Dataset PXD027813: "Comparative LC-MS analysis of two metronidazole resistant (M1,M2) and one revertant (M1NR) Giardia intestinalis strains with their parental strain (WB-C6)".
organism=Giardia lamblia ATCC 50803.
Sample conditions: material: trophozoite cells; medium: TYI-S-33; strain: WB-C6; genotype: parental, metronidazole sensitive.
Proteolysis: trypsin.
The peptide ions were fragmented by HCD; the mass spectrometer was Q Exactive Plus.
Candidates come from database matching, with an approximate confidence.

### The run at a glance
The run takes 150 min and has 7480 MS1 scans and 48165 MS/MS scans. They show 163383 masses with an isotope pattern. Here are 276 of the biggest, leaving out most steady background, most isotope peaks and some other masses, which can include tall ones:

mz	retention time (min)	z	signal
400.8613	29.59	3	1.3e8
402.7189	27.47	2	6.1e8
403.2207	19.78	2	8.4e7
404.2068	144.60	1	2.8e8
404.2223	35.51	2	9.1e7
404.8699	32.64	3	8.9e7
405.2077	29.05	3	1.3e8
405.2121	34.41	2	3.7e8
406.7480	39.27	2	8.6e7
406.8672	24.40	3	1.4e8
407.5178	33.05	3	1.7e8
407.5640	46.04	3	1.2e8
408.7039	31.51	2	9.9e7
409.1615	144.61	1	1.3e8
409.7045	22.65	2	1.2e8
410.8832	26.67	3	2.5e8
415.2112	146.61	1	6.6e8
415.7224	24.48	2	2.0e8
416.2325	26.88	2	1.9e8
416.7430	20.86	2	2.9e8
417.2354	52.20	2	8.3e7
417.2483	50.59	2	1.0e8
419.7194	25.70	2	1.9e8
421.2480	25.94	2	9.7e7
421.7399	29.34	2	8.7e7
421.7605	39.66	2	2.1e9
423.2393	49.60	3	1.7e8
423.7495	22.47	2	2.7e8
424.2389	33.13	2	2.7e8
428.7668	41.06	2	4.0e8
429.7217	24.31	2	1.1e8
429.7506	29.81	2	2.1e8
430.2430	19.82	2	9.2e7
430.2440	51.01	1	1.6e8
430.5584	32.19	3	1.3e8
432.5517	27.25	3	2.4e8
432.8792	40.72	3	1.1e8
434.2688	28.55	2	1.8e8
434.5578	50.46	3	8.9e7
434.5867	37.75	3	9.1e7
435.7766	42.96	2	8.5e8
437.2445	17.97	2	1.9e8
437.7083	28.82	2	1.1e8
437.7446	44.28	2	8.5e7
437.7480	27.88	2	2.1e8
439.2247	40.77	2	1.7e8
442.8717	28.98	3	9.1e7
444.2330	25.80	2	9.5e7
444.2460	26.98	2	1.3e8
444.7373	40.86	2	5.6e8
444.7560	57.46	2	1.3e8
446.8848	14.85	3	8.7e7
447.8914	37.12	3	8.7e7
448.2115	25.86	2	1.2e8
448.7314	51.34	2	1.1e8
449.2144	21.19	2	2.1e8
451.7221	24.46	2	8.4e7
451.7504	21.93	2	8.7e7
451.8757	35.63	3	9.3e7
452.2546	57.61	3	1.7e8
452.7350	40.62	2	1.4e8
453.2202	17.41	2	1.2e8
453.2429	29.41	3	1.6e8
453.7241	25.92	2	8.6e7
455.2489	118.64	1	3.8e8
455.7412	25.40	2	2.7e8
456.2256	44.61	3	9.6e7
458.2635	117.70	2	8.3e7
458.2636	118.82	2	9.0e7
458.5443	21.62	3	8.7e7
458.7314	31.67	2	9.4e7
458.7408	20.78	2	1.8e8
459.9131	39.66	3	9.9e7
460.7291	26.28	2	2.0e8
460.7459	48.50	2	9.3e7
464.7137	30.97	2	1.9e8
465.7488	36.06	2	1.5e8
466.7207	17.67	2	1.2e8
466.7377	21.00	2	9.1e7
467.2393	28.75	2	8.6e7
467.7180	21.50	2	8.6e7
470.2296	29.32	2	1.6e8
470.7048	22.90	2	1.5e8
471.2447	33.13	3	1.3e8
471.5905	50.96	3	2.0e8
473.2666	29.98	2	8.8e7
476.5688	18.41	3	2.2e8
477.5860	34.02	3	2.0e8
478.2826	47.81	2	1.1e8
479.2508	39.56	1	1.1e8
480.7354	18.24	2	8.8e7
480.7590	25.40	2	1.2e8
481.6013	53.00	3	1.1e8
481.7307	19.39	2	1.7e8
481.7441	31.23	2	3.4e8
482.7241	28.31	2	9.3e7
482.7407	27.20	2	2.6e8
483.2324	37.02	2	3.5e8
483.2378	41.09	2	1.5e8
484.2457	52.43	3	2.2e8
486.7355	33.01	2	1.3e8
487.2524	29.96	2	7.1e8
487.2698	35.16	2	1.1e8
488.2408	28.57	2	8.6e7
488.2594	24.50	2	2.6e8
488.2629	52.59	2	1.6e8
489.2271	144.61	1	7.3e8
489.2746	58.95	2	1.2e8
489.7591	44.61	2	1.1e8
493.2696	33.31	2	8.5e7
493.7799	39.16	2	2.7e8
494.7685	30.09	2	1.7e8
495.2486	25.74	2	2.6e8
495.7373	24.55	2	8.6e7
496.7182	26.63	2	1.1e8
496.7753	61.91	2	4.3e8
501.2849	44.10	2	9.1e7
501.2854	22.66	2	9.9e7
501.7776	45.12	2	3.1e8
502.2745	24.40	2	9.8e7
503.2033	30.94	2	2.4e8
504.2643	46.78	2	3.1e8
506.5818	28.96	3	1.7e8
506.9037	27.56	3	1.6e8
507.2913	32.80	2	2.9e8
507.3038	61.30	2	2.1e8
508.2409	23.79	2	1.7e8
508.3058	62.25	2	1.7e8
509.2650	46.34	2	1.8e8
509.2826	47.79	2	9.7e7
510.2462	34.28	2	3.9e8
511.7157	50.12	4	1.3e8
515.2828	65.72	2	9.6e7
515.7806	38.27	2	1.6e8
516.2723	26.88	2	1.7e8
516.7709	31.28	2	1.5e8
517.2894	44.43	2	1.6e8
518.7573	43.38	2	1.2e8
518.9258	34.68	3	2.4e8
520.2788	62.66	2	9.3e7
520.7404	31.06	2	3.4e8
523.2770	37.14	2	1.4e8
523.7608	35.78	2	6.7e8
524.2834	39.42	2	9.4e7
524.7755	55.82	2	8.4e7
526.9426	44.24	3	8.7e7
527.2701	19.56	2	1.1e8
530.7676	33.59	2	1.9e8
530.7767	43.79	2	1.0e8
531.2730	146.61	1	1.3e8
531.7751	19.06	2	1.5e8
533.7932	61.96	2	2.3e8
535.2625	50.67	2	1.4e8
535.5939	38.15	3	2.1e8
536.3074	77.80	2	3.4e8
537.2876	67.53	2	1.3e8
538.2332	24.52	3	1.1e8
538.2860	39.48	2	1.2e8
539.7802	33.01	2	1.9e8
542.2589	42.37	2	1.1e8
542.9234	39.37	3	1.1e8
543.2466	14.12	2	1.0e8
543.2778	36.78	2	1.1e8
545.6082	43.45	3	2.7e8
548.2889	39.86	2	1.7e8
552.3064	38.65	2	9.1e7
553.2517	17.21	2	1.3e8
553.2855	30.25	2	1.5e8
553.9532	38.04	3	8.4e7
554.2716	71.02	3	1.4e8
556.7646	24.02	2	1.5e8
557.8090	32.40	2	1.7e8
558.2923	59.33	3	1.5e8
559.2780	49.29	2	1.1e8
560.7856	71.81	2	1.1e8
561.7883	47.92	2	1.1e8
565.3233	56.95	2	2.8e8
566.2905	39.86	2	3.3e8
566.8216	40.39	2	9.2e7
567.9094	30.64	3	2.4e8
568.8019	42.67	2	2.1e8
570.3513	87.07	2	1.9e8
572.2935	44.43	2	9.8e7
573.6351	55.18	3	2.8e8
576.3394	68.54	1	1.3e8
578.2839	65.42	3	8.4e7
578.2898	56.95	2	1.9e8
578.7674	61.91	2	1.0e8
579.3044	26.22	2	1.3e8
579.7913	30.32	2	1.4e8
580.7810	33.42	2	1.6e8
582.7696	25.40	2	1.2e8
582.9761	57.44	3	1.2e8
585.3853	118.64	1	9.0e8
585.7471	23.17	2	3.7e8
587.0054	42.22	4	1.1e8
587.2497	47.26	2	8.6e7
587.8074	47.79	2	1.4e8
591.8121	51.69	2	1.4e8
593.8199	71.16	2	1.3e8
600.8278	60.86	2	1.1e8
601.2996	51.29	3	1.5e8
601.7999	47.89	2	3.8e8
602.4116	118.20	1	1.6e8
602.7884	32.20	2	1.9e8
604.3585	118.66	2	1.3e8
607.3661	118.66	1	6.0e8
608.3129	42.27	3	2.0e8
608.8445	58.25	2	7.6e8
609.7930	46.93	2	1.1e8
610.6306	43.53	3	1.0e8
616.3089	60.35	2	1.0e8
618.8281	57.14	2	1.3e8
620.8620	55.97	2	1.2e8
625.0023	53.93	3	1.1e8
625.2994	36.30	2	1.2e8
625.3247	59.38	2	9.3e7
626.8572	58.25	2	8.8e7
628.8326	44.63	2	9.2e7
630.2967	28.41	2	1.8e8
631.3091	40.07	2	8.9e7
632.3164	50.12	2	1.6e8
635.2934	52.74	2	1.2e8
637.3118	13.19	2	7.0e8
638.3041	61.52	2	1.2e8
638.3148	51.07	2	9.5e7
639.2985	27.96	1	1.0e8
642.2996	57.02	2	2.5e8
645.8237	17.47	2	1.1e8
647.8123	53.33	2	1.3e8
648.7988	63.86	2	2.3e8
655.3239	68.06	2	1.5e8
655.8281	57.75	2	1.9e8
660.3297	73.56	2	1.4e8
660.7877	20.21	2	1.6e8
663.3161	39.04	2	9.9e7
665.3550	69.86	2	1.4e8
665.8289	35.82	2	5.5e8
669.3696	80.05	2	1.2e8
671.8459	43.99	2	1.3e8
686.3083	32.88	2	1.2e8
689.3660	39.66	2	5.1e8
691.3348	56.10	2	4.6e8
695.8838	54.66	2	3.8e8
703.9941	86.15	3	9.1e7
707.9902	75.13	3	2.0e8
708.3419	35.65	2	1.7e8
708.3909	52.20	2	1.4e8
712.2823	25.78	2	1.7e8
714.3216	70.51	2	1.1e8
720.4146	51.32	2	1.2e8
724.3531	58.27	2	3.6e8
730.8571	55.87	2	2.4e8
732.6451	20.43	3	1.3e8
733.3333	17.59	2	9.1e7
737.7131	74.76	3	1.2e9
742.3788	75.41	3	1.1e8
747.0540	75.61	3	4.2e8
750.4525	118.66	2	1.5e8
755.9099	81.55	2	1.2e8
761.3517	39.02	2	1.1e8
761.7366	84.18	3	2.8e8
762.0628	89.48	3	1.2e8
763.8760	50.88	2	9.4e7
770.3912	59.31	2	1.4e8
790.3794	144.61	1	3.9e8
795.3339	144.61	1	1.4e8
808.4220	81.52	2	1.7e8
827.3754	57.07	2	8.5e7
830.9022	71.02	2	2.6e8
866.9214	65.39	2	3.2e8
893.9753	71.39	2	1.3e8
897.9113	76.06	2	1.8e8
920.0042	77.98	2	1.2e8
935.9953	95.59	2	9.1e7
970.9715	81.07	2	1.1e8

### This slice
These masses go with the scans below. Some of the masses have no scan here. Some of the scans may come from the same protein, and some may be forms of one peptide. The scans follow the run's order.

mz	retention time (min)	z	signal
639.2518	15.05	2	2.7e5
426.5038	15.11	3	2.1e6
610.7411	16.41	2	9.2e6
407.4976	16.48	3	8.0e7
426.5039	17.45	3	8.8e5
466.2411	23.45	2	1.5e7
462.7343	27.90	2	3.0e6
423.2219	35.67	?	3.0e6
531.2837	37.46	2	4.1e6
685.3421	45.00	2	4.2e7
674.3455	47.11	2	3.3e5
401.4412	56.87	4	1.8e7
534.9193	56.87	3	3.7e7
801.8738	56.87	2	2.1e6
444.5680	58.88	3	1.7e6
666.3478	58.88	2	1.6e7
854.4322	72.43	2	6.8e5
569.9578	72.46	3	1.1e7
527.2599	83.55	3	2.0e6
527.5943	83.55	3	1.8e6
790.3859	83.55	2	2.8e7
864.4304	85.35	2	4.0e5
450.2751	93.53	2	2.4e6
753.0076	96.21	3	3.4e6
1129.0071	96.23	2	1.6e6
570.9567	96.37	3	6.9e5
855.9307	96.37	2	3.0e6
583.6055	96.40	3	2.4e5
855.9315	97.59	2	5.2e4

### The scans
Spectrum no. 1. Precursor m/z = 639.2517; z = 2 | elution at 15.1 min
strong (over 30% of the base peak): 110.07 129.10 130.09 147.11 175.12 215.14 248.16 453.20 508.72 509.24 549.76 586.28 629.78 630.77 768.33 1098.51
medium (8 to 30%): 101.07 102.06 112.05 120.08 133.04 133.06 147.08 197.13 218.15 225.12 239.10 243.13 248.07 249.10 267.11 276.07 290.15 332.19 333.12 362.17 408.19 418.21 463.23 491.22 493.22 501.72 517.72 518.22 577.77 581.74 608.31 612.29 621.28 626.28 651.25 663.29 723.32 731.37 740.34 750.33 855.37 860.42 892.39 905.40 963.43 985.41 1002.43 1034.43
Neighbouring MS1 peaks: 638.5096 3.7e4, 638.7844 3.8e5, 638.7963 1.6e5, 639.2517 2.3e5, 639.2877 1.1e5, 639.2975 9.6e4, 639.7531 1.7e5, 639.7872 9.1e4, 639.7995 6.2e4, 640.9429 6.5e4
Potential peptides:
1. DC[Carbamidomethyl]FDQH[Carbamidomethyl]QDR - favoured, 75%
Fragment annotation: 110.07 = imm. H; 175.12 = y1+; 276.07 = b2+; 101.07 = imm. Q; 855.37 = y6+; 133.04 = imm. C(cam); 418.21 = y3+; 1002.43 = y7+; 740.34 = y5+; 493.22 = y7-NH3++; 248.07 = a2+; 581.74 = y8++; 501.72 = y7++; 120.08 = imm. F; 290.15 = y2+; 985.41 = y7-NH3+; 723.32 = y5-NH3+; 362.17 = y5-NH3++

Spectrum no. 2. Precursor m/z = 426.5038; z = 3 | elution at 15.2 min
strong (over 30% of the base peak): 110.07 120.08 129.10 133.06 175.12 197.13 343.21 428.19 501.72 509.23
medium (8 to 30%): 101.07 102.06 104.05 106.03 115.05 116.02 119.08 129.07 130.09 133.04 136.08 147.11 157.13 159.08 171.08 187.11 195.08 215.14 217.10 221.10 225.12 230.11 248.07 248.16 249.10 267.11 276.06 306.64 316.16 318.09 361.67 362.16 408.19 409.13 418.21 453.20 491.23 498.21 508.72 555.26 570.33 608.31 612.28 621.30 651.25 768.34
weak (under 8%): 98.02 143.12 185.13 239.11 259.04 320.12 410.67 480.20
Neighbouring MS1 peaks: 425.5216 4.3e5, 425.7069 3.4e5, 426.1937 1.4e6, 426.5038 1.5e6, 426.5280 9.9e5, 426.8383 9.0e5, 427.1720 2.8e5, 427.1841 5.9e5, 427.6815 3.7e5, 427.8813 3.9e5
Potential peptides:
1. DC[Carbamidomethyl]FDQH[Carbamidomethyl]QDR - uncertain, 60%
2. DC[Carbamidomethyl]FD[Carbamidomethyl]QHQDR - outside chance, 10%
The doubt is over which residue is modified.
Fragment annotation (best match): 428.19 = y6++; 120.08 = imm. F; 501.72 = y7++; 110.07 = imm. H; 175.12 = y1+; 362.16 = y5-NH3++; 418.21 = y3+; 133.04 = imm. C(cam); 101.07 = imm. Q; 361.67 = y5-H2O++; 306.64 = y4++; 276.06 = b2+; 248.07 = a2+; 612.28 = y4+

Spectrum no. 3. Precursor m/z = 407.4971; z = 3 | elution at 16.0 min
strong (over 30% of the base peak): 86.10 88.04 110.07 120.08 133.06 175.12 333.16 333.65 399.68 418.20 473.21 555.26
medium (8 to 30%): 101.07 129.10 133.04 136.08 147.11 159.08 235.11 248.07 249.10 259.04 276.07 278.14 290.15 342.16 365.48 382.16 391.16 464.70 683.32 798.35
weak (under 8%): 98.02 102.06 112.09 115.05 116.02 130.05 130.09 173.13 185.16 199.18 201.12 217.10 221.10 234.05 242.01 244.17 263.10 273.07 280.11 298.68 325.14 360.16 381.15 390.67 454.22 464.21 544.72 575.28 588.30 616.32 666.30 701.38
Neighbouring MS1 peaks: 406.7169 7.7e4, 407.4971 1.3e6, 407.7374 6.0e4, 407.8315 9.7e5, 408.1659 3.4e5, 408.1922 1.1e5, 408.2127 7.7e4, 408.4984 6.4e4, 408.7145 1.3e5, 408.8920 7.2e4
Potential peptides:
1. DC[Carbamidomethyl]FDQHQDR - secure, 99%
Fragment annotation: 120.08 = imm. F; 333.65 = y5-NH3++; 473.21 = y7++; 399.68 = y6++; 88.04 = a1+; 175.12 = y1+; 555.26 = y4+; 333.16 = y5-H2O++; 418.20 = y3+; 110.07 = imm. H; 278.14 = y4++; 276.07 = b2+; 101.07 = imm. Q; 248.07 = a2+; 290.15 = y2+; 391.16 = y6-NH3++; 683.32 = y5+; 342.16 = y5++; 798.35 = y6+; 133.04 = imm. C(cam); 235.11 = int. FD-CO; 464.70 = y7-NH3++; 666.30 = y5-NH3+; 112.09 = imm. R-NH3; 464.21 = y7-H2O++; 263.10 = int. FD; 544.72 = y8-NH3++; 390.67 = y6-H2O++; 381.15 = int. DQH

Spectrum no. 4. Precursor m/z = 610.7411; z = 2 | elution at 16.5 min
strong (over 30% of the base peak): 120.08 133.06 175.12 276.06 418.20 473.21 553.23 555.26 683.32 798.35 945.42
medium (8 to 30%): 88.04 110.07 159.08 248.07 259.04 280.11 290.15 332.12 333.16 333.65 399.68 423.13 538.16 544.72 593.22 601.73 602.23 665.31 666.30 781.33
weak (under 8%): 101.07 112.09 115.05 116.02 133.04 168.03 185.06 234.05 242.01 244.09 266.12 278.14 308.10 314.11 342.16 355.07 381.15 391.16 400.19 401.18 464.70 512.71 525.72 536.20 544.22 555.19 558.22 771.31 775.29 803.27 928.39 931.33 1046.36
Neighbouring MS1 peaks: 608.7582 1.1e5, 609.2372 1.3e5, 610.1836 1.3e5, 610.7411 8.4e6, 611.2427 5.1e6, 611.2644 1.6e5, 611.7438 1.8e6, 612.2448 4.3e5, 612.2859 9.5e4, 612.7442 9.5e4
Same neutral mass as scan 3, in a different charge state. Shared peaks include scan 3's y3+, y4+, y4++, y5+, y5++, y6+, y6++ and y7++.
Potential peptides:
1. DC[Carbamidomethyl]FDQHQDR - secure, 99%
Fragment annotation: 276.06 = b2+; 798.35 = y6+; 555.26 = y4+; 945.42 = y7+; 175.12 = y1+; 120.08 = imm. F; 418.20 = y3+; 683.32 = y5+; 553.23 = y8++; 473.21 = y7++; 290.15 = y2+; 248.07 = a2+; 602.23 = parent-NH3++; 666.30 = y5-NH3+; 544.72 = y8-NH3++; 333.65 = y5-NH3++; 399.68 = y6++; 88.04 = a1+; 423.13 = b3+; 538.16 = b4+; 601.73 = parent-H2O++; 110.07 = imm. H; 280.11 = int. C[Carbamidomethyl]F-CO; 665.31 = y5-H2O+; 333.16 = y5-H2O++; 781.33 = y6-NH3+; 803.27 = b6+; 278.14 = y4++; 928.39 = y7-NH3+; 401.18 = y3-NH3+; 775.29 = a6+; 1046.36 = b8+; 391.16 = y6-NH3++; 931.33 = b7+; 381.15 = int. DQH; 544.22 = y8-H2O++; 464.70 = y7-NH3++; 133.04 = imm. C(cam); 112.09 = imm. R-NH3; 244.09 = int. DQ; 308.10 = int. C[Carbamidomethyl]F; 342.16 = y5++; 266.12 = int. QH; 101.07 = imm. Q

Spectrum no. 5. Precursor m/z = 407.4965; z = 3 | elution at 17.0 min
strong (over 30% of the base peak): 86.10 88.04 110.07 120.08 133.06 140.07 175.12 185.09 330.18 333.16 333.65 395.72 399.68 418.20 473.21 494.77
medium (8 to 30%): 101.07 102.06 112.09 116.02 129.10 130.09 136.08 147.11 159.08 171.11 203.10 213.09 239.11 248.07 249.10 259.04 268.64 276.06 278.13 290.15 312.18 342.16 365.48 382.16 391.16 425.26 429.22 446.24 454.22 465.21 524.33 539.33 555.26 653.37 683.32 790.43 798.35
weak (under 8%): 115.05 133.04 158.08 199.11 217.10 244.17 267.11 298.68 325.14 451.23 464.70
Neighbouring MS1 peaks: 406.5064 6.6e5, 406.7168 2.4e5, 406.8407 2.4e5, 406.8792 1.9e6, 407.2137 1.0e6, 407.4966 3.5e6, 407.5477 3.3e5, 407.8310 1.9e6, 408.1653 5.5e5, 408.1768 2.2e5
Same neutral mass as scan 4, in a different charge state. Recurring here: that scan's y3+, y4+, y4++, y5+, y5++, y6+, y6++ and y7++.
Potential peptides:
1. DC[Carbamidomethyl]FDQHQDR - secure, 99%
Fragment annotation: 175.12 = y1+; 120.08 = imm. F; 110.07 = imm. H; 473.21 = y7++; 333.65 = y5-NH3++; 88.04 = a1+; 399.68 = y6++; 333.16 = y5-H2O++; 418.20 = y3+; 555.26 = y4+; 278.13 = y4++; 276.06 = b2+; 101.07 = imm. Q; 798.35 = y6+; 290.15 = y2+; 248.07 = a2+; 391.16 = y6-NH3++; 683.32 = y5+; 342.16 = y5++; 112.09 = imm. R-NH3; 133.04 = imm. C(cam); 464.70 = y7-NH3++

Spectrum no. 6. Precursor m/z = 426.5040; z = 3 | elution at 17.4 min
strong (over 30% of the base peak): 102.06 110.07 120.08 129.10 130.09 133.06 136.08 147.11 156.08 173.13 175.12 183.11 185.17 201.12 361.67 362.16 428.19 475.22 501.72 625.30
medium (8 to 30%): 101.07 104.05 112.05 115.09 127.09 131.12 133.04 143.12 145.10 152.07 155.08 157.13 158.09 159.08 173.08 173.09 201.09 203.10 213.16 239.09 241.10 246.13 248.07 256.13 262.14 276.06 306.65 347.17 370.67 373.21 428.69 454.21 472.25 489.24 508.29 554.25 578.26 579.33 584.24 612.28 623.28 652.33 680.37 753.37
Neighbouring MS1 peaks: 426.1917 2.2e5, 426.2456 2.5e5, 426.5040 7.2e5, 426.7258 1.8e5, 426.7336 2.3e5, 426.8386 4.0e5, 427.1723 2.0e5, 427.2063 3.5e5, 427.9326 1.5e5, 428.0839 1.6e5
Against scan 3, this peptide measures about 57.02 Da heavier. The peaks in common include that scan's b2+ and y1+. Moved by the same mass, divided by the ion's charge: scan 3's y2+ to 347.17, y3+ to 475.22, y4+ to 612.28, y4++ to 306.65, y5++ to 370.67.
Potential peptides:
1. DC[Carbamidomethyl]FDQHQD[Carbamidomethyl]R - probable, 90%
Fragment annotation: 110.07 = imm. H; 175.12 = y1+; 120.08 = imm. F; 362.16 = y5-NH3++; 501.72 = y7++; 428.19 = y6++; 361.67 = y5-H2O++; 475.22 = y3+; 101.07 = imm. Q; 612.28 = y4+; 306.65 = y4++; 133.04 = imm. C(cam); 276.06 = b2+; 347.17 = y2+; 158.09 = y1-NH3+; 370.67 = y5++; 248.07 = a2+

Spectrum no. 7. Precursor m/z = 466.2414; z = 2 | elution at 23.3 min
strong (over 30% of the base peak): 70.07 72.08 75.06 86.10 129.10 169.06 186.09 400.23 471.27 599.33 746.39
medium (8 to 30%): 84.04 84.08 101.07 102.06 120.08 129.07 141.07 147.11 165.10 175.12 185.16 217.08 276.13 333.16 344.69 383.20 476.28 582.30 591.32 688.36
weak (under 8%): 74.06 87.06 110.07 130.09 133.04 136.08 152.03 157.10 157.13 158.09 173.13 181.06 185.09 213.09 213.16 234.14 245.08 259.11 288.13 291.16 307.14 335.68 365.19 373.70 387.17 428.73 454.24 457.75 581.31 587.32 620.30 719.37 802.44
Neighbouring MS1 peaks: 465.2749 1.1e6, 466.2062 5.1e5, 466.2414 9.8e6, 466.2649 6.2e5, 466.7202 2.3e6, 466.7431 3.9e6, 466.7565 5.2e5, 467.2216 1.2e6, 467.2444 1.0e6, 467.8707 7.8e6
Potential peptides:
1. GQFQAPQR - secure, 99%
Fragment annotation: 186.09 = b2+; 746.39 = y6+; 471.27 = y4+; 400.23 = y3+; 169.06 = b2-NH3+; 599.33 = y5+; 70.07 = imm. P; 120.08 = imm. F; 175.12 = y1+; 276.13 = int. QF; 84.04 = imm. Q-NH3; 582.30 = y5-NH3+; 101.07 = imm. Q; 333.16 = b3+; 383.20 = y3-NH3+; 158.09 = a2+; 373.70 = y6++; 365.19 = y6-NH3++; 454.24 = y4-NH3+

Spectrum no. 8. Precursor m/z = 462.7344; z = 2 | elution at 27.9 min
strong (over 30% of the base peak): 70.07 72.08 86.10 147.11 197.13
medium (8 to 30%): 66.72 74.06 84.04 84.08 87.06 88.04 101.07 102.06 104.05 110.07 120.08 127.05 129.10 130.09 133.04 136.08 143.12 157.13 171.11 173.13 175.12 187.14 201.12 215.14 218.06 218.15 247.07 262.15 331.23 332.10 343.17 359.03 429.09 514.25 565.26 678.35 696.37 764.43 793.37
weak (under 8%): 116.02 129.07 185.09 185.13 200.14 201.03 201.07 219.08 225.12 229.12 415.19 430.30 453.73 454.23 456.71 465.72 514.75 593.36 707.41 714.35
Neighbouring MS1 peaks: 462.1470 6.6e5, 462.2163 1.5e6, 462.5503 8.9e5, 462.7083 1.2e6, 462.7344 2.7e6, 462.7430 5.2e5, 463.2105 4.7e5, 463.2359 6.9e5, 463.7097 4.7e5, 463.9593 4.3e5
Potential peptides:
1. C[Carbamidomethyl]GNYVLAK - secure, 99%
Fragment annotation: 86.10 = imm. L/I; 72.08 = imm. V; 147.11 = y1+; 133.04 = a1+; 129.10 = y1-H2O+; 218.15 = y2+; 136.08 = imm. Y; 84.08 = imm. K-NH3; 130.09 = y1-NH3+; 331.23 = y3+; 201.12 = y2-NH3+; 764.43 = y7+; 218.06 = b2+; 332.10 = b3+; 87.06 = imm. N; 430.30 = y4+; 593.36 = y5+; 453.73 = parent-H2O++; 200.14 = y2-H2O+; 707.41 = y6+

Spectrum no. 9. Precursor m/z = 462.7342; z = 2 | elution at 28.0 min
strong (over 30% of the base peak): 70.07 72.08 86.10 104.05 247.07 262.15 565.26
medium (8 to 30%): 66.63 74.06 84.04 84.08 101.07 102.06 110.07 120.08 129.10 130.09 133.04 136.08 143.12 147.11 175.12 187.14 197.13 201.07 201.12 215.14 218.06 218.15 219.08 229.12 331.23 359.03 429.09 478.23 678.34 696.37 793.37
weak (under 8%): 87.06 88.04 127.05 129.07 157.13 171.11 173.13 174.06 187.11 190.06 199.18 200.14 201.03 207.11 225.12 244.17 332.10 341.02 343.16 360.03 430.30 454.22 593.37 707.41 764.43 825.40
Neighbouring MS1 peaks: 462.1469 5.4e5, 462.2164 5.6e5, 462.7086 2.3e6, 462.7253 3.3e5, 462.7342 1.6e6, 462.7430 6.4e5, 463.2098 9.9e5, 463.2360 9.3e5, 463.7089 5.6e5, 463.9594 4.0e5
The same precursor as scan 8 and at about the same time. The peaks in common include that scan's b3+, y1+, y2+, y3+, y4+, y5+, y6+ and y7+.
Potential peptides:
1. C[Carbamidomethyl]GNYVLAK - secure, 99%
Fragment annotation: 86.10 = imm. L/I; 72.08 = imm. V; 129.10 = y1-H2O+; 147.11 = y1+; 201.12 = y2-NH3+; 84.08 = imm. K-NH3; 133.04 = a1+; 218.15 = y2+; 136.08 = imm. Y; 331.23 = y3+; 130.09 = y1-NH3+; 218.06 = b2+; 430.30 = y4+; 332.10 = b3+; 707.41 = y6+; 764.43 = y7+; 200.14 = y2-H2O+; 87.06 = imm. N; 190.06 = a2+; 593.37 = y5+; 454.22 = parent-NH3++

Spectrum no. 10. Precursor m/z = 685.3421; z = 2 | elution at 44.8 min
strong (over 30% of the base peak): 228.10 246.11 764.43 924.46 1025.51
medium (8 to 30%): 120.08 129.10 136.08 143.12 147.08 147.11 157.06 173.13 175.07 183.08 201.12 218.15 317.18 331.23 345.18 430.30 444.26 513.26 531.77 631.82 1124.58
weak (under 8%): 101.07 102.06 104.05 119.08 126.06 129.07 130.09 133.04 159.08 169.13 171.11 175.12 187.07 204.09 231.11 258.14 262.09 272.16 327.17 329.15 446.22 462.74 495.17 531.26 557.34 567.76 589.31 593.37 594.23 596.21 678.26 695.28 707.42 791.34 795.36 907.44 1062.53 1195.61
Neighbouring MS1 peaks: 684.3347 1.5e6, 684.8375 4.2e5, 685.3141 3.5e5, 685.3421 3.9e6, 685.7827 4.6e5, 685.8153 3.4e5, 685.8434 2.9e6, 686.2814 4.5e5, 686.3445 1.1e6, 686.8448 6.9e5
Compared with scan 8, this peptide measures about 445.22 Da heavier. Shared peaks include scan 8's y1+, y2+, y3+, y4+, y5+ and y7+.
Potential peptides:
1. SSAVTC[Carbamidomethyl]GNYVLAK - secure, 99%
Fragment annotation: 228.10 = b3-H2O+; 1025.51 = y9+; 246.11 = b3+; 924.46 = y8+; 764.43 = y7+; 157.06 = b2-H2O+; 317.18 = a4+; 331.23 = y3+; 218.15 = y2+; 147.11 = y1+; 143.12 = int. AV-CO; 129.10 = y1-H2O+; 201.12 = y2-NH3+; 345.18 = b4+; 1124.58 = y10+; 175.07 = b2+; 147.08 = a2+; 430.30 = y4+; 136.08 = imm. Y; 513.26 = y9++; 171.11 = int. AV; 462.74 = y8++; 130.09 = y1-NH3+; 262.09 = int. TC[Carbamidomethyl]; 272.16 = int. AVT; 446.22 = b5+; 133.04 = imm. C(cam); 159.08 = int. SA; 593.37 = y5+; 327.17 = b4-H2O+; 495.17 = int. C[Carbamidomethyl]GNY; 258.14 = int. SAV; 589.31 = y11-H2O++; 1195.61 = y11+; 907.44 = y8-NH3+

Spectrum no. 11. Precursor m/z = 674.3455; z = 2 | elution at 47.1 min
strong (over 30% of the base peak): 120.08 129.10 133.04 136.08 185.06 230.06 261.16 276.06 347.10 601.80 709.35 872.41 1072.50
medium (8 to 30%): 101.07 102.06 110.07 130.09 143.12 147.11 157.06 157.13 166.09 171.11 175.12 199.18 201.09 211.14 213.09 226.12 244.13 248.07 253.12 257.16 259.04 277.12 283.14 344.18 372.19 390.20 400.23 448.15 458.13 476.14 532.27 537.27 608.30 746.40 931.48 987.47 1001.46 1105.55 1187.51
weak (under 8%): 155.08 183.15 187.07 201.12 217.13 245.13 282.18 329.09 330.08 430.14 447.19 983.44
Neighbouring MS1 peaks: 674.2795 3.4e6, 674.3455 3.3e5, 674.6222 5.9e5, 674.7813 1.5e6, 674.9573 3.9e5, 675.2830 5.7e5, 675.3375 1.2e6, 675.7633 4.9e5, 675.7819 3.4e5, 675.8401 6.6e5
Against scan 7, the neutral mass is about 416.21 Da heavier. Recurring here: that scan's y1+, y3+ and y6+.
Potential peptides:
1. GIVM[Oxidation]GQFQAPQR - probable, 90%
Fragment annotation: 120.08 = imm. F; 143.12 = a2+; 931.48 = y8+; 171.11 = b2+; 175.12 = y1+; 400.23 = y3+; 746.40 = y6+; 101.07 = imm. Q
Likely co-fragmented peptide: C[Carbamidomethyl]DAEYTAFENK, charge 2, m/z 674.28; its peaks: 147.11 = y1+; 261.16 = y2+; 276.06 = b2+; 347.10 = b3+; 390.20 = y3+; 476.14 = b4+; 537.27 = y4+; 608.30 = y5+; 709.35 = y6+; 872.41 = y7+; 1001.46 = y8+; 1072.50 = y9+

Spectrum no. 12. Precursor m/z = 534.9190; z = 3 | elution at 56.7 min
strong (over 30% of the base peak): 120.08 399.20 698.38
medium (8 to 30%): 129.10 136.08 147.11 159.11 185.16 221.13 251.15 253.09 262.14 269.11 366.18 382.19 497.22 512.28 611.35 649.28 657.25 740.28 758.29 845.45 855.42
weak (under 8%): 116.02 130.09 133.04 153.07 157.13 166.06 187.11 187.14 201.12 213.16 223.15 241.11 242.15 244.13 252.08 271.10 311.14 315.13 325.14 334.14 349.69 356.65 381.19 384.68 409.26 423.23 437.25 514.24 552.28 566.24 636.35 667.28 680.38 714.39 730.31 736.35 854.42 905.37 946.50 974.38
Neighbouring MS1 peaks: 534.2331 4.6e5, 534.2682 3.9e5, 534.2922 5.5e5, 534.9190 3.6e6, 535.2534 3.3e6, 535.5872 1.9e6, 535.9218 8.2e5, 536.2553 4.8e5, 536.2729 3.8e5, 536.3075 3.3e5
Potential peptides:
1. MHLDC[Carbamidomethyl]TFSVLHDK - secure, 99%
Fragment annotation: 120.08 = imm. F; 698.38 = y6+; 399.20 = y3+; 269.11 = b2+; 512.28 = y4+; 758.29 = b6+; 497.22 = b4+; 611.35 = y5+; 845.45 = y7+; 740.28 = b6-H2O+; 251.15 = int. HL; 262.14 = y2+; 185.16 = int. VL-CO; 253.09 = int. HD; 382.19 = b3+; 657.25 = b5+; 129.10 = y1-H2O+; 366.18 = int. HLD; 159.11 = int. SV-CO; 147.11 = y1+; 133.04 = imm. C(cam); 437.25 = int. SVLH; 213.16 = int. VL; 974.38 = b8-H2O+; 381.19 = y3-H2O+; 349.69 = y6++; 187.11 = int. SV; 241.11 = a2+; 130.09 = y1-NH3+; 223.15 = int. HL-CO; 946.50 = y8+; 423.23 = y7++; 736.35 = y12++; 244.13 = y2-H2O+; 680.38 = y6-H2O+; 905.37 = b7+

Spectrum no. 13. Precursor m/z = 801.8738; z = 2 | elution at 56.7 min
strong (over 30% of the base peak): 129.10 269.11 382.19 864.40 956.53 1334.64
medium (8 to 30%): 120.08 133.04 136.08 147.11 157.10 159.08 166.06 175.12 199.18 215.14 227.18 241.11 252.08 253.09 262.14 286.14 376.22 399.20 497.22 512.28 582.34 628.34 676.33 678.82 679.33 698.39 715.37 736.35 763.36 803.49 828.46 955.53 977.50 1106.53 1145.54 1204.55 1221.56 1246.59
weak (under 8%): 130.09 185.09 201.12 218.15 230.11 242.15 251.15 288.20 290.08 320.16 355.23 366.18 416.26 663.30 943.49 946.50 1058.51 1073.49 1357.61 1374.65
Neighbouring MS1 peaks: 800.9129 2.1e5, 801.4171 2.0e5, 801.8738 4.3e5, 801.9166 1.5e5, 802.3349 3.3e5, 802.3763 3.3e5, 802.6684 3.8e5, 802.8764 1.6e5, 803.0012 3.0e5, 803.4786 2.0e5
The same neutral mass as scan 12, in a different charge state and at about the same time. Shared peaks include scan 12's b4+, y1+, y2+, y3+, y4+, y6+, y8+ and y12++.
Potential peptides:
1. MHLDC[Carbamidomethyl]TFSVLHDK - secure, 99%
Fragment annotation: 269.11 = b2+; 382.19 = b3+; 1334.64 = y11+; 129.10 = y1-H2O+; 1221.56 = y10+; 399.20 = y3+; 736.35 = y12++; 512.28 = y4+; 147.11 = y1+; 241.11 = a2+; 1106.53 = y9+; 262.14 = y2+; 120.08 = imm. F; 133.04 = imm. C(cam); 1204.55 = b10+; 698.39 = y6+; 497.22 = b4+; 130.09 = y1-NH3+; 366.18 = int. HLD; 946.50 = y8+

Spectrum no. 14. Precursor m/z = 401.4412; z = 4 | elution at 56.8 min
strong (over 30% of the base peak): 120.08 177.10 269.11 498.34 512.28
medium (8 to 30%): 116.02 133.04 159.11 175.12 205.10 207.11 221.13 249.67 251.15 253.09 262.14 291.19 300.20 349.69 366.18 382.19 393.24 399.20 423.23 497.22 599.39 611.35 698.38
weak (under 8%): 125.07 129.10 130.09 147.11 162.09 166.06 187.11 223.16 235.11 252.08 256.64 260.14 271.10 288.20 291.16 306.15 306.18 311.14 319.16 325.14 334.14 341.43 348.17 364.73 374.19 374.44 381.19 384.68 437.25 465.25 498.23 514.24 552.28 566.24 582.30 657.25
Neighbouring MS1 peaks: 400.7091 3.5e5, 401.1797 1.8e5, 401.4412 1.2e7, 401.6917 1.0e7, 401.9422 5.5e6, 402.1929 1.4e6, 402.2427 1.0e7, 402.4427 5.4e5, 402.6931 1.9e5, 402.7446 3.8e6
The same neutral mass as scan 12, in a different charge state and at about the same time. Recurring here: scan 12's y1+, y2+, y3+, y4+, y5+, y6+, y6++ and y7++.
Potential peptides:
1. MHLDC[Carbamidomethyl]TFSVLHDK - secure, 99%
Fragment annotation: 120.08 = imm. F; 269.11 = b2+; 512.28 = y4+; 698.38 = y6+; 159.11 = int. SV-CO; 399.20 = y3+; 497.22 = b4+; 611.35 = y5+; 366.18 = int. HLD; 251.15 = int. HL; 262.14 = y2+; 382.19 = b3+; 253.09 = int. HD; 349.69 = y6++; 207.11 = int. FS-CO; 133.04 = imm. C(cam); 423.23 = y7++; 235.11 = int. FS; 306.15 = y10++++; 187.11 = int. SV; 147.11 = y1+; 130.09 = y1-NH3+; 306.18 = y5++; 223.16 = int. HL-CO; 129.10 = y1-H2O+; 657.25 = b5+; 256.64 = y4++; 437.25 = int. SVLH; 465.25 = int. VLHD; 381.19 = y3-H2O+

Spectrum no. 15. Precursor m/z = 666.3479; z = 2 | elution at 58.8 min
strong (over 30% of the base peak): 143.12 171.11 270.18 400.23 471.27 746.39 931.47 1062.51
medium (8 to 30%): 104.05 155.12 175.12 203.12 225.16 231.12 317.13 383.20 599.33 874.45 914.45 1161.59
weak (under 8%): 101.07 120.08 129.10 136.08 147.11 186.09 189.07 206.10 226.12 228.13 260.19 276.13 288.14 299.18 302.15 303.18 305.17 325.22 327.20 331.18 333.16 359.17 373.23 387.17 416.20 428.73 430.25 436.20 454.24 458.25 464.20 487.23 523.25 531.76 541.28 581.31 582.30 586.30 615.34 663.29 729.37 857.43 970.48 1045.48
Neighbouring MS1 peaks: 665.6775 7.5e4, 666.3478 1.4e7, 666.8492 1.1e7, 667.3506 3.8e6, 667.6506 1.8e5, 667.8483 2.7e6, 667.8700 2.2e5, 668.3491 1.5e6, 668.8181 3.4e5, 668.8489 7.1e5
Relative to scan 11, this peptide measures about 16.00 Da lighter. The peaks in common include scan 11's b2+, y1+, y3+, y6+ and y8+.
Potential peptides:
1. GIVMGQFQAPQR - secure, 99%
Fragment annotation: 931.47 = y8+; 270.18 = b3+; 171.11 = b2+; 1062.51 = y9+; 746.39 = y6+; 400.23 = y3+; 471.27 = y4+; 143.12 = a2+; 599.33 = y5+; 874.45 = y7+; 203.12 = int. VM-CO; 175.12 = y1+; 1161.59 = y10+; 231.12 = int. VM; 317.13 = int. MGQ; 104.05 = imm. M; 383.20 = y3-NH3+; 101.07 = imm. Q; 186.09 = int. GQ; 531.76 = y9++; 582.30 = y5-NH3+; 120.08 = imm. F; 523.25 = y9-NH3++; 276.13 = int. QF; 288.14 = int. VMG; 857.43 = y7-NH3+; 1045.48 = y9-NH3+; 416.20 = int. VMGQ; 464.20 = int. MGQF; 189.07 = int. MG; 454.24 = y4-NH3+; 729.37 = y6-NH3+; 303.18 = y2+; 333.16 = int. GQF; 226.12 = int. PQ; 586.30 = b6+

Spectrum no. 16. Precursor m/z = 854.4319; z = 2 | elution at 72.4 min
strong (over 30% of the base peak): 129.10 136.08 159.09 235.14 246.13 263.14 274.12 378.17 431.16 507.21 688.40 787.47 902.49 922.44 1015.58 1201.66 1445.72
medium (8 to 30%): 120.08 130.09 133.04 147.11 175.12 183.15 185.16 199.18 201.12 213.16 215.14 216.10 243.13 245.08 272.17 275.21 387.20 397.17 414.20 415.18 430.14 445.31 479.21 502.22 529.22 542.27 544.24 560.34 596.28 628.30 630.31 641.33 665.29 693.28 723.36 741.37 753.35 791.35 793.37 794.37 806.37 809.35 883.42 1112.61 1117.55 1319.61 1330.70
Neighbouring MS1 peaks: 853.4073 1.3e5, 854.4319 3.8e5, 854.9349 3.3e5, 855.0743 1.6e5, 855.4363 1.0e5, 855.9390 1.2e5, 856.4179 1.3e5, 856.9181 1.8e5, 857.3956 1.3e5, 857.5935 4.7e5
Potential peptides:
1. YVDEWIDVGADAVKK - secure, 99%
Fragment annotation: 136.08 = imm. Y; 235.14 = a2+; 902.49 = y9+; 1015.58 = y10+; 688.40 = y7+; 1201.66 = y11+; 129.10 = y1-H2O+; 787.47 = y8+; 1445.72 = y13+; 263.14 = b2+; 378.17 = b3+; 159.09 = imm. W; 431.16 = int. DEW; 507.21 = b4+; 147.11 = y1+; 275.21 = y2+; 245.08 = int. DE; 665.29 = a5+; 445.31 = y4+; 693.28 = b5+; 130.09 = y1-NH3+; 479.21 = a4+; 1330.70 = y12+; 723.36 = y13++; 806.37 = b6+; 544.24 = int. DEWI; 560.34 = y5+

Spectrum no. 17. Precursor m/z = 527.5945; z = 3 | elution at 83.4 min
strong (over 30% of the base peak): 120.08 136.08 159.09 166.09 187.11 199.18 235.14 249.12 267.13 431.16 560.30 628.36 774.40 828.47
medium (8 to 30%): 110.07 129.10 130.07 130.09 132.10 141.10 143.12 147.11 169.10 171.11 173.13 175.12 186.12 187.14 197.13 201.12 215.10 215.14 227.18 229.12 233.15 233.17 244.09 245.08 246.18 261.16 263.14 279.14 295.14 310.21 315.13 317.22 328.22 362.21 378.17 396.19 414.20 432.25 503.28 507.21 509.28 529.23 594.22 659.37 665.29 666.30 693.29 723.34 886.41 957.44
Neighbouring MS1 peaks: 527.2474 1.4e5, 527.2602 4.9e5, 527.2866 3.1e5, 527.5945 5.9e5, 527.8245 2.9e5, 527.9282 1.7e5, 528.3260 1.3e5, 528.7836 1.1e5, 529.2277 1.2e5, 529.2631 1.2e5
Potential peptides:
1. YVDEWIDVGADAVK isolated at M+1 - secure, 99%
Fragment annotation: 560.30 = y6+; 136.08 = imm. Y; 774.40 = y8+; 159.09 = imm. W; 431.16 = int. DEW; 235.14 = a2+; 315.13 = int. GADA; 129.10 = y1-H2O+; 659.37 = y7+; 147.11 = y1+; 507.21 = b4+; 263.14 = b2+; 693.29 = b5+; 665.29 = a5+; 317.22 = y3+; 378.17 = b3+; 130.09 = y1-NH3+; 246.18 = y2+; 432.25 = y4+; 503.28 = y5+; 244.09 = int. GAD

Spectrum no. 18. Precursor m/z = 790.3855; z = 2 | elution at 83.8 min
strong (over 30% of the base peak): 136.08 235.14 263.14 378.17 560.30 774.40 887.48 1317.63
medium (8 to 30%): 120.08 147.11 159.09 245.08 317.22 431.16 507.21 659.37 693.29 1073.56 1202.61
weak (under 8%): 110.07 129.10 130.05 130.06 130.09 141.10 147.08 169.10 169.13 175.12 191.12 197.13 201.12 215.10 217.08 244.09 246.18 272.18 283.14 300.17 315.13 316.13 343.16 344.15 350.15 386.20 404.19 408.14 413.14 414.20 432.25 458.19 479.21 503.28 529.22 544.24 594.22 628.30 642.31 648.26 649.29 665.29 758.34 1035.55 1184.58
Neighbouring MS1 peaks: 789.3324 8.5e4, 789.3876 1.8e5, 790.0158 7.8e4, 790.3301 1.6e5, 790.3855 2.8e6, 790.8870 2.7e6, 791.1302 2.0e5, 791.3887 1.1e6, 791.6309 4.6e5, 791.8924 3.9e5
Compared with scan 16, the neutral mass is about 128.09 Da lighter. The peaks in common include that scan's b2+, b3+, b4+, b5+ and y1+. Moved by the same mass: scan 16's y4+ to 317.22 (y3+ here), y5+ to 432.25 (y4+ here), y7+ to 560.30 (y6+ here), y8+ to 659.37 (y7+ here), y9+ to 774.40 (y8+ here).
Potential peptides:
1. YVDEWIDVGADAVK - secure, 99%
Fragment annotation: 235.14 = a2+; 136.08 = imm. Y; 774.40 = y8+; 887.48 = y9+; 1317.63 = y12+; 263.14 = b2+; 560.30 = y6+; 378.17 = b3+; 1073.56 = y10+; 659.37 = y7+; 431.16 = int. DEW; 159.09 = imm. W; 245.08 = int. DE; 507.21 = b4+; 147.11 = y1+; 317.22 = y3+; 1202.61 = y11+; 693.29 = b5+; 129.10 = y1-H2O+; 432.25 = y4+; 665.29 = a5+; 479.21 = a4+; 503.28 = y5+; 315.13 = int. GADA; 130.09 = y1-NH3+; 344.15 = int. VDE; 544.24 = int. DEWI; 316.13 = int. EW; 246.18 = y2+; 215.10 = int. VD; 343.16 = int. DVGA; 217.08 = int. DE-CO; 413.14 = int. DEW-H2O; 272.18 = int. WI-CO; 244.09 = int. GAD; 300.17 = int. WI

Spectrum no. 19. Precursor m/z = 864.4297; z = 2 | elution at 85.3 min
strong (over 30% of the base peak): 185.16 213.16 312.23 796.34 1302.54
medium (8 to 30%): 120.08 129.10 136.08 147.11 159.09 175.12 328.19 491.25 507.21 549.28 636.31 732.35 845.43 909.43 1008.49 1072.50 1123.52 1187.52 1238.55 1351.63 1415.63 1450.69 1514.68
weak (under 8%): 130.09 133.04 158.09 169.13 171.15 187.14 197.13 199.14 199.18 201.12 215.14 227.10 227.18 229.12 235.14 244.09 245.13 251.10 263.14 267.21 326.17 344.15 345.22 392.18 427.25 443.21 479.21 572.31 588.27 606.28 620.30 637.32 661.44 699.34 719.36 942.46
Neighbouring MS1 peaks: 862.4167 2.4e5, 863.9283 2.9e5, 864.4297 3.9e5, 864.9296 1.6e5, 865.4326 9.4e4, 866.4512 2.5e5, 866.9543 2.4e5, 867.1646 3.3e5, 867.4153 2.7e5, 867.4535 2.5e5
Potential peptides:
1. LVVLDDYIC[Carbamidomethyl]SGM[Oxidation]GLR isolated at M+1 - secure, 99%
Fragment annotation: 213.16 = b2+; 185.16 = a2+; 312.23 = b3+; 796.34 = y7+; 1302.54 = y11+; 909.43 = y8+; 1238.55 = y11-CH4SO+; 1415.63 = y12+; 732.35 = y7-CH4SO+; 1351.63 = y12-CH4SO+; 136.08 = imm. Y; 1187.52 = y10+; 175.12 = y1+; 845.43 = y8-CH4SO+; 636.31 = y6+; 1072.50 = y9+; 328.19 = int. VLD; 1123.52 = y10-CH4SO+; 1008.49 = y9-CH4SO+; 1514.68 = y13+; 1450.69 = y13-CH4SO+; 507.21 = int. LDDY; 549.28 = y5+; 344.15 = int. LDD; 345.22 = y3+; 443.21 = int. VLDD; 201.12 = int. LD-CO; 229.12 = int. LD; 572.31 = y6-CH4SO+; 392.18 = int. DYI; 199.14 = int. VV; 133.04 = imm. C(cam); 171.15 = int. VV-CO; 158.09 = y1-NH3+; 427.25 = int. VVLD

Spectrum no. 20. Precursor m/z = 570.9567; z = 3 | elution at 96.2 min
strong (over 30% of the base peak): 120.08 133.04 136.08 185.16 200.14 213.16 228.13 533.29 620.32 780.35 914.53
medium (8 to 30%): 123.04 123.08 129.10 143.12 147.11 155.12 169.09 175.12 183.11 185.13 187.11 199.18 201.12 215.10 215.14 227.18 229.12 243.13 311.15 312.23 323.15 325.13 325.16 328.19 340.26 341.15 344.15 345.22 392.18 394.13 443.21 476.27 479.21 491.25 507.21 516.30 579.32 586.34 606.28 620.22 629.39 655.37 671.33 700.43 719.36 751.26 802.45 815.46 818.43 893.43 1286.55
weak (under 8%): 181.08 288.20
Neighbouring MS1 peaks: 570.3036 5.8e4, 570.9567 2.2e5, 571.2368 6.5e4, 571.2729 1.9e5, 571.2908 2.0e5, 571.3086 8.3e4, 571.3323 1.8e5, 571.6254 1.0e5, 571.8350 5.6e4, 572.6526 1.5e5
Potential peptides:
1. LVVLDDYIC[Carbamidomethyl]SGMGLR - secure, 99%
Fragment annotation: 780.35 = y7+; 620.32 = y6+; 185.16 = a2+; 136.08 = imm. Y; 213.16 = b2+; 533.29 = y5+; 133.04 = imm. C(cam); 175.12 = y1+; 345.22 = y3+; 312.23 = b3+; 443.21 = int. VLDD; 507.21 = int. LDDY; 476.27 = y4+; 1286.55 = y11+; 655.37 = b6+; 344.15 = int. LDD; 328.19 = int. VLD; 818.43 = b7+; 394.13 = int. DDY; 893.43 = y8+; 392.18 = int. DYI; 288.20 = y2+

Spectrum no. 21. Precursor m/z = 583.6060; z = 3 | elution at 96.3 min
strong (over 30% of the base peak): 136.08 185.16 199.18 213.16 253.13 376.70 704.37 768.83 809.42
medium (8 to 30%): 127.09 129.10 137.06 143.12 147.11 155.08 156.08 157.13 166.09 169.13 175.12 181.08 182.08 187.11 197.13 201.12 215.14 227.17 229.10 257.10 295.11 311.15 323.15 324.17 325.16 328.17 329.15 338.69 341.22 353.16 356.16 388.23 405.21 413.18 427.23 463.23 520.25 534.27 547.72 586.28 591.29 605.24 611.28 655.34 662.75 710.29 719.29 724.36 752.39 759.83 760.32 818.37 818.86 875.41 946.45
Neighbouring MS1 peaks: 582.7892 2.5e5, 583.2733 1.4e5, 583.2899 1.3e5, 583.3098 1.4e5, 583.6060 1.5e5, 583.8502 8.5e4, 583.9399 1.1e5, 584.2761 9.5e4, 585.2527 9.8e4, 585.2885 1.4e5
Potential peptides:
1. LVVLDDYIC[Carbamidomethyl]SGMGLR with a calcium ion in place of two protons (+37.947 Da); the site is not settled - outside chance, 30%
Fragment annotation: 185.16 = a2+; 136.08 = imm. Y; 768.83 = y13++; 213.16 = b2+; 760.32 = y13-NH3++; 175.12 = y1+; 662.75 = y11++; 605.24 = y10++; 719.29 = y12++; 759.83 = y13-H2O++; 710.29 = y12-H2O++

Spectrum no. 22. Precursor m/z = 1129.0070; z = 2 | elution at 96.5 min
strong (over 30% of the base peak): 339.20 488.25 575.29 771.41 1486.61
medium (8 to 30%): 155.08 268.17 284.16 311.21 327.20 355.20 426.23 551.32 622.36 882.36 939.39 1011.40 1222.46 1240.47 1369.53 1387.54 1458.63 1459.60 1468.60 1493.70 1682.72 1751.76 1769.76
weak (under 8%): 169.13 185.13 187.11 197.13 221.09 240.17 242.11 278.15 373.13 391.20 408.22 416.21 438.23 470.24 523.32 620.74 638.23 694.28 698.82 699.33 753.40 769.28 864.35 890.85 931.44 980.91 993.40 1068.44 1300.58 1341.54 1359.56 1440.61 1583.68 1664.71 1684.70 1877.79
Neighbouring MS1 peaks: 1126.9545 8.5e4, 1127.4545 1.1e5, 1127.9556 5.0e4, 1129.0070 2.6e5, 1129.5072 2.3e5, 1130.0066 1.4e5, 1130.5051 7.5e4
Potential peptides:
1. EGGPHC[Carbamidomethyl]MLEGGDFVPVSPGLAM - secure, 99%
Fragment annotation: 488.25 = y5+; 1486.61 = b14+; 771.41 = y8+; 575.29 = y6+; 339.20 = int. PGLA; 268.17 = int. PGL; 1387.54 = b13+; 1468.60 = b14-H2O+; 355.20 = int. SPGL; 1682.72 = b16+; 1011.40 = b9+; 1240.47 = b12+; 551.32 = int. PVSPGL; 284.16 = int. PVS; 882.36 = b8+; 1769.76 = b17+; 155.08 = int. GP; 1369.53 = b13-H2O+; 1751.76 = b17-H2O+; 1222.46 = b12-H2O+; 864.35 = b8-H2O+; 438.23 = int. PVSPG; 197.13 = int. VP; 242.11 = int. SPG; 169.13 = int. VP-CO; 769.28 = b7+; 993.40 = b9-H2O+; 638.23 = b6+; 1068.44 = b10+; 620.74 = b12++; 694.28 = b13++; 1664.71 = b16-H2O+; 185.13 = int. LA; 753.40 = y8-H2O+; 391.20 = y4+; 1583.68 = b15+; 187.11 = int. VS; 221.09 = y2+

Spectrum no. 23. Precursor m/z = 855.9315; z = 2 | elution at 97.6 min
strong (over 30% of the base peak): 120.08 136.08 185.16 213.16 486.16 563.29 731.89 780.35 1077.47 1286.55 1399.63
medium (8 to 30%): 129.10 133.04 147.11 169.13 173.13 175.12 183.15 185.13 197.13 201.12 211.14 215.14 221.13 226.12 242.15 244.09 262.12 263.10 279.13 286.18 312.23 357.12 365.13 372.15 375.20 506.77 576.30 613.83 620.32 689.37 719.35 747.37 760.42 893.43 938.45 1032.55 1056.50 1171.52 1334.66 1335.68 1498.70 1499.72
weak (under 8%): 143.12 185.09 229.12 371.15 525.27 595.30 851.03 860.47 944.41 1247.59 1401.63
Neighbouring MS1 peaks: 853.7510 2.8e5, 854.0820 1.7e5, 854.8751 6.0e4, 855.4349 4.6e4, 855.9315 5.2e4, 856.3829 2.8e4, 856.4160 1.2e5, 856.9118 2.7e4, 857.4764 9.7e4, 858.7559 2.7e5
Same neutral mass as scan 20, in a different charge state. Recurring here: scan 20's b2+, b3+, y1+, y6+, y7+, y8+ and y11+.
Potential peptides:
1. LVVLDDYIC[Carbamidomethyl]SGMGLR - secure, 99%
Fragment annotation: 213.16 = b2+; 185.16 = a2+; 136.08 = imm. Y; 1399.63 = y12+; 1286.55 = y11+; 780.35 = y7+; 175.12 = y1+; 312.23 = b3+; 893.43 = y8+; 133.04 = imm. C(cam); 1498.70 = y13+; 1171.52 = y10+; 1056.50 = y9+; 620.32 = y6+

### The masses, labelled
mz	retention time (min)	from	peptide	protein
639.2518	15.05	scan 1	DC[Carbamidomethyl]FDQH[Carbamidomethyl]QDR (uncertain)	Arginine deiminase (E2RU36), if the peptide is right
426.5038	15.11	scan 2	DC[Carbamidomethyl]FDQH[Carbamidomethyl]QDR (uncertain)	Arginine deiminase (E2RU36), if the peptide is right
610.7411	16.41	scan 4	DC[Carbamidomethyl]FDQHQDR	Arginine deiminase (E2RU36)
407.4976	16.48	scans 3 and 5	DC[Carbamidomethyl]FDQHQDR	Arginine deiminase (E2RU36)
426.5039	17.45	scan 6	DC[Carbamidomethyl]FDQHQD[Carbamidomethyl]R	Arginine deiminase (E2RU36)
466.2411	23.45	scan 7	GQFQAPQR	Arginine deiminase (E2RU36)
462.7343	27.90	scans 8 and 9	C[Carbamidomethyl]GNYVLAK	Arginine deiminase (E2RU36)
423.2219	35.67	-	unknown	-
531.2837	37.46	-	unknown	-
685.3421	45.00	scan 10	SSAVTC[Carbamidomethyl]GNYVLAK	Arginine deiminase (E2RU36)
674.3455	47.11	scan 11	GIVM[Oxidation]GQFQAPQR	Arginine deiminase (E2RU36)
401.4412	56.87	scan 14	MHLDC[Carbamidomethyl]TFSVLHDK	Arginine deiminase (E2RU36)
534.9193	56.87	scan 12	MHLDC[Carbamidomethyl]TFSVLHDK	Arginine deiminase (E2RU36)
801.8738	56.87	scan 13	MHLDC[Carbamidomethyl]TFSVLHDK	Arginine deiminase (E2RU36)
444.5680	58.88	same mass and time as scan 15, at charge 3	GIVMGQFQAPQR	Arginine deiminase (E2RU36)
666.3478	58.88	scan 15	GIVMGQFQAPQR	Arginine deiminase (E2RU36)
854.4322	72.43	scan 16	YVDEWIDVGADAVKK	Arginine deiminase (E2RU36)
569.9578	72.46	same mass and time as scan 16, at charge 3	YVDEWIDVGADAVKK	Arginine deiminase (E2RU36)
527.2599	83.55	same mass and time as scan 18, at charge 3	YVDEWIDVGADAVK	Arginine deiminase (E2RU36)
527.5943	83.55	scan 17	YVDEWIDVGADAVK isolated at M+1	Arginine deiminase (E2RU36)
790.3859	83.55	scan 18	YVDEWIDVGADAVK	Arginine deiminase (E2RU36)
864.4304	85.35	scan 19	LVVLDDYIC[Carbamidomethyl]SGM[Oxidation]GLR isolated at M+1	Arginine deiminase (E2RU36)
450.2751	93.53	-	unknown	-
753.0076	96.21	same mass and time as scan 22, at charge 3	EGGPHC[Carbamidomethyl]MLEGGDFVPVSPGLAM	Arginine deiminase (E2RU36)
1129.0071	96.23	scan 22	EGGPHC[Carbamidomethyl]MLEGGDFVPVSPGLAM	Arginine deiminase (E2RU36)
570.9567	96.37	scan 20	LVVLDDYIC[Carbamidomethyl]SGMGLR	Arginine deiminase (E2RU36)
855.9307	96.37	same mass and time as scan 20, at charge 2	LVVLDDYIC[Carbamidomethyl]SGMGLR	Arginine deiminase (E2RU36)
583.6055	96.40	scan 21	LVVLDDYIC[Carbamidomethyl]SGMGLR + a calcium ion in place of two protons (+37.947 Da) (site open) (only a guess)	Arginine deiminase (E2RU36), if the peptide is right
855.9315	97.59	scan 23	LVVLDDYIC[Carbamidomethyl]SGMGLR	Arginine deiminase (E2RU36)

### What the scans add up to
- Scans 3, 4, 5, 6, 7, 8, 9, 10, 11, 12, 13, 14, 15, 16, 17, 18, 19, 20, 22 and 23: 10 peptides of Arginine deiminase (GL50803_00112103, E2RU36). These scans cover residues 183-194, 218-239, 270-321 and 324-336 of its 580 residues. Scans 1, 2 and 21 may belong here too.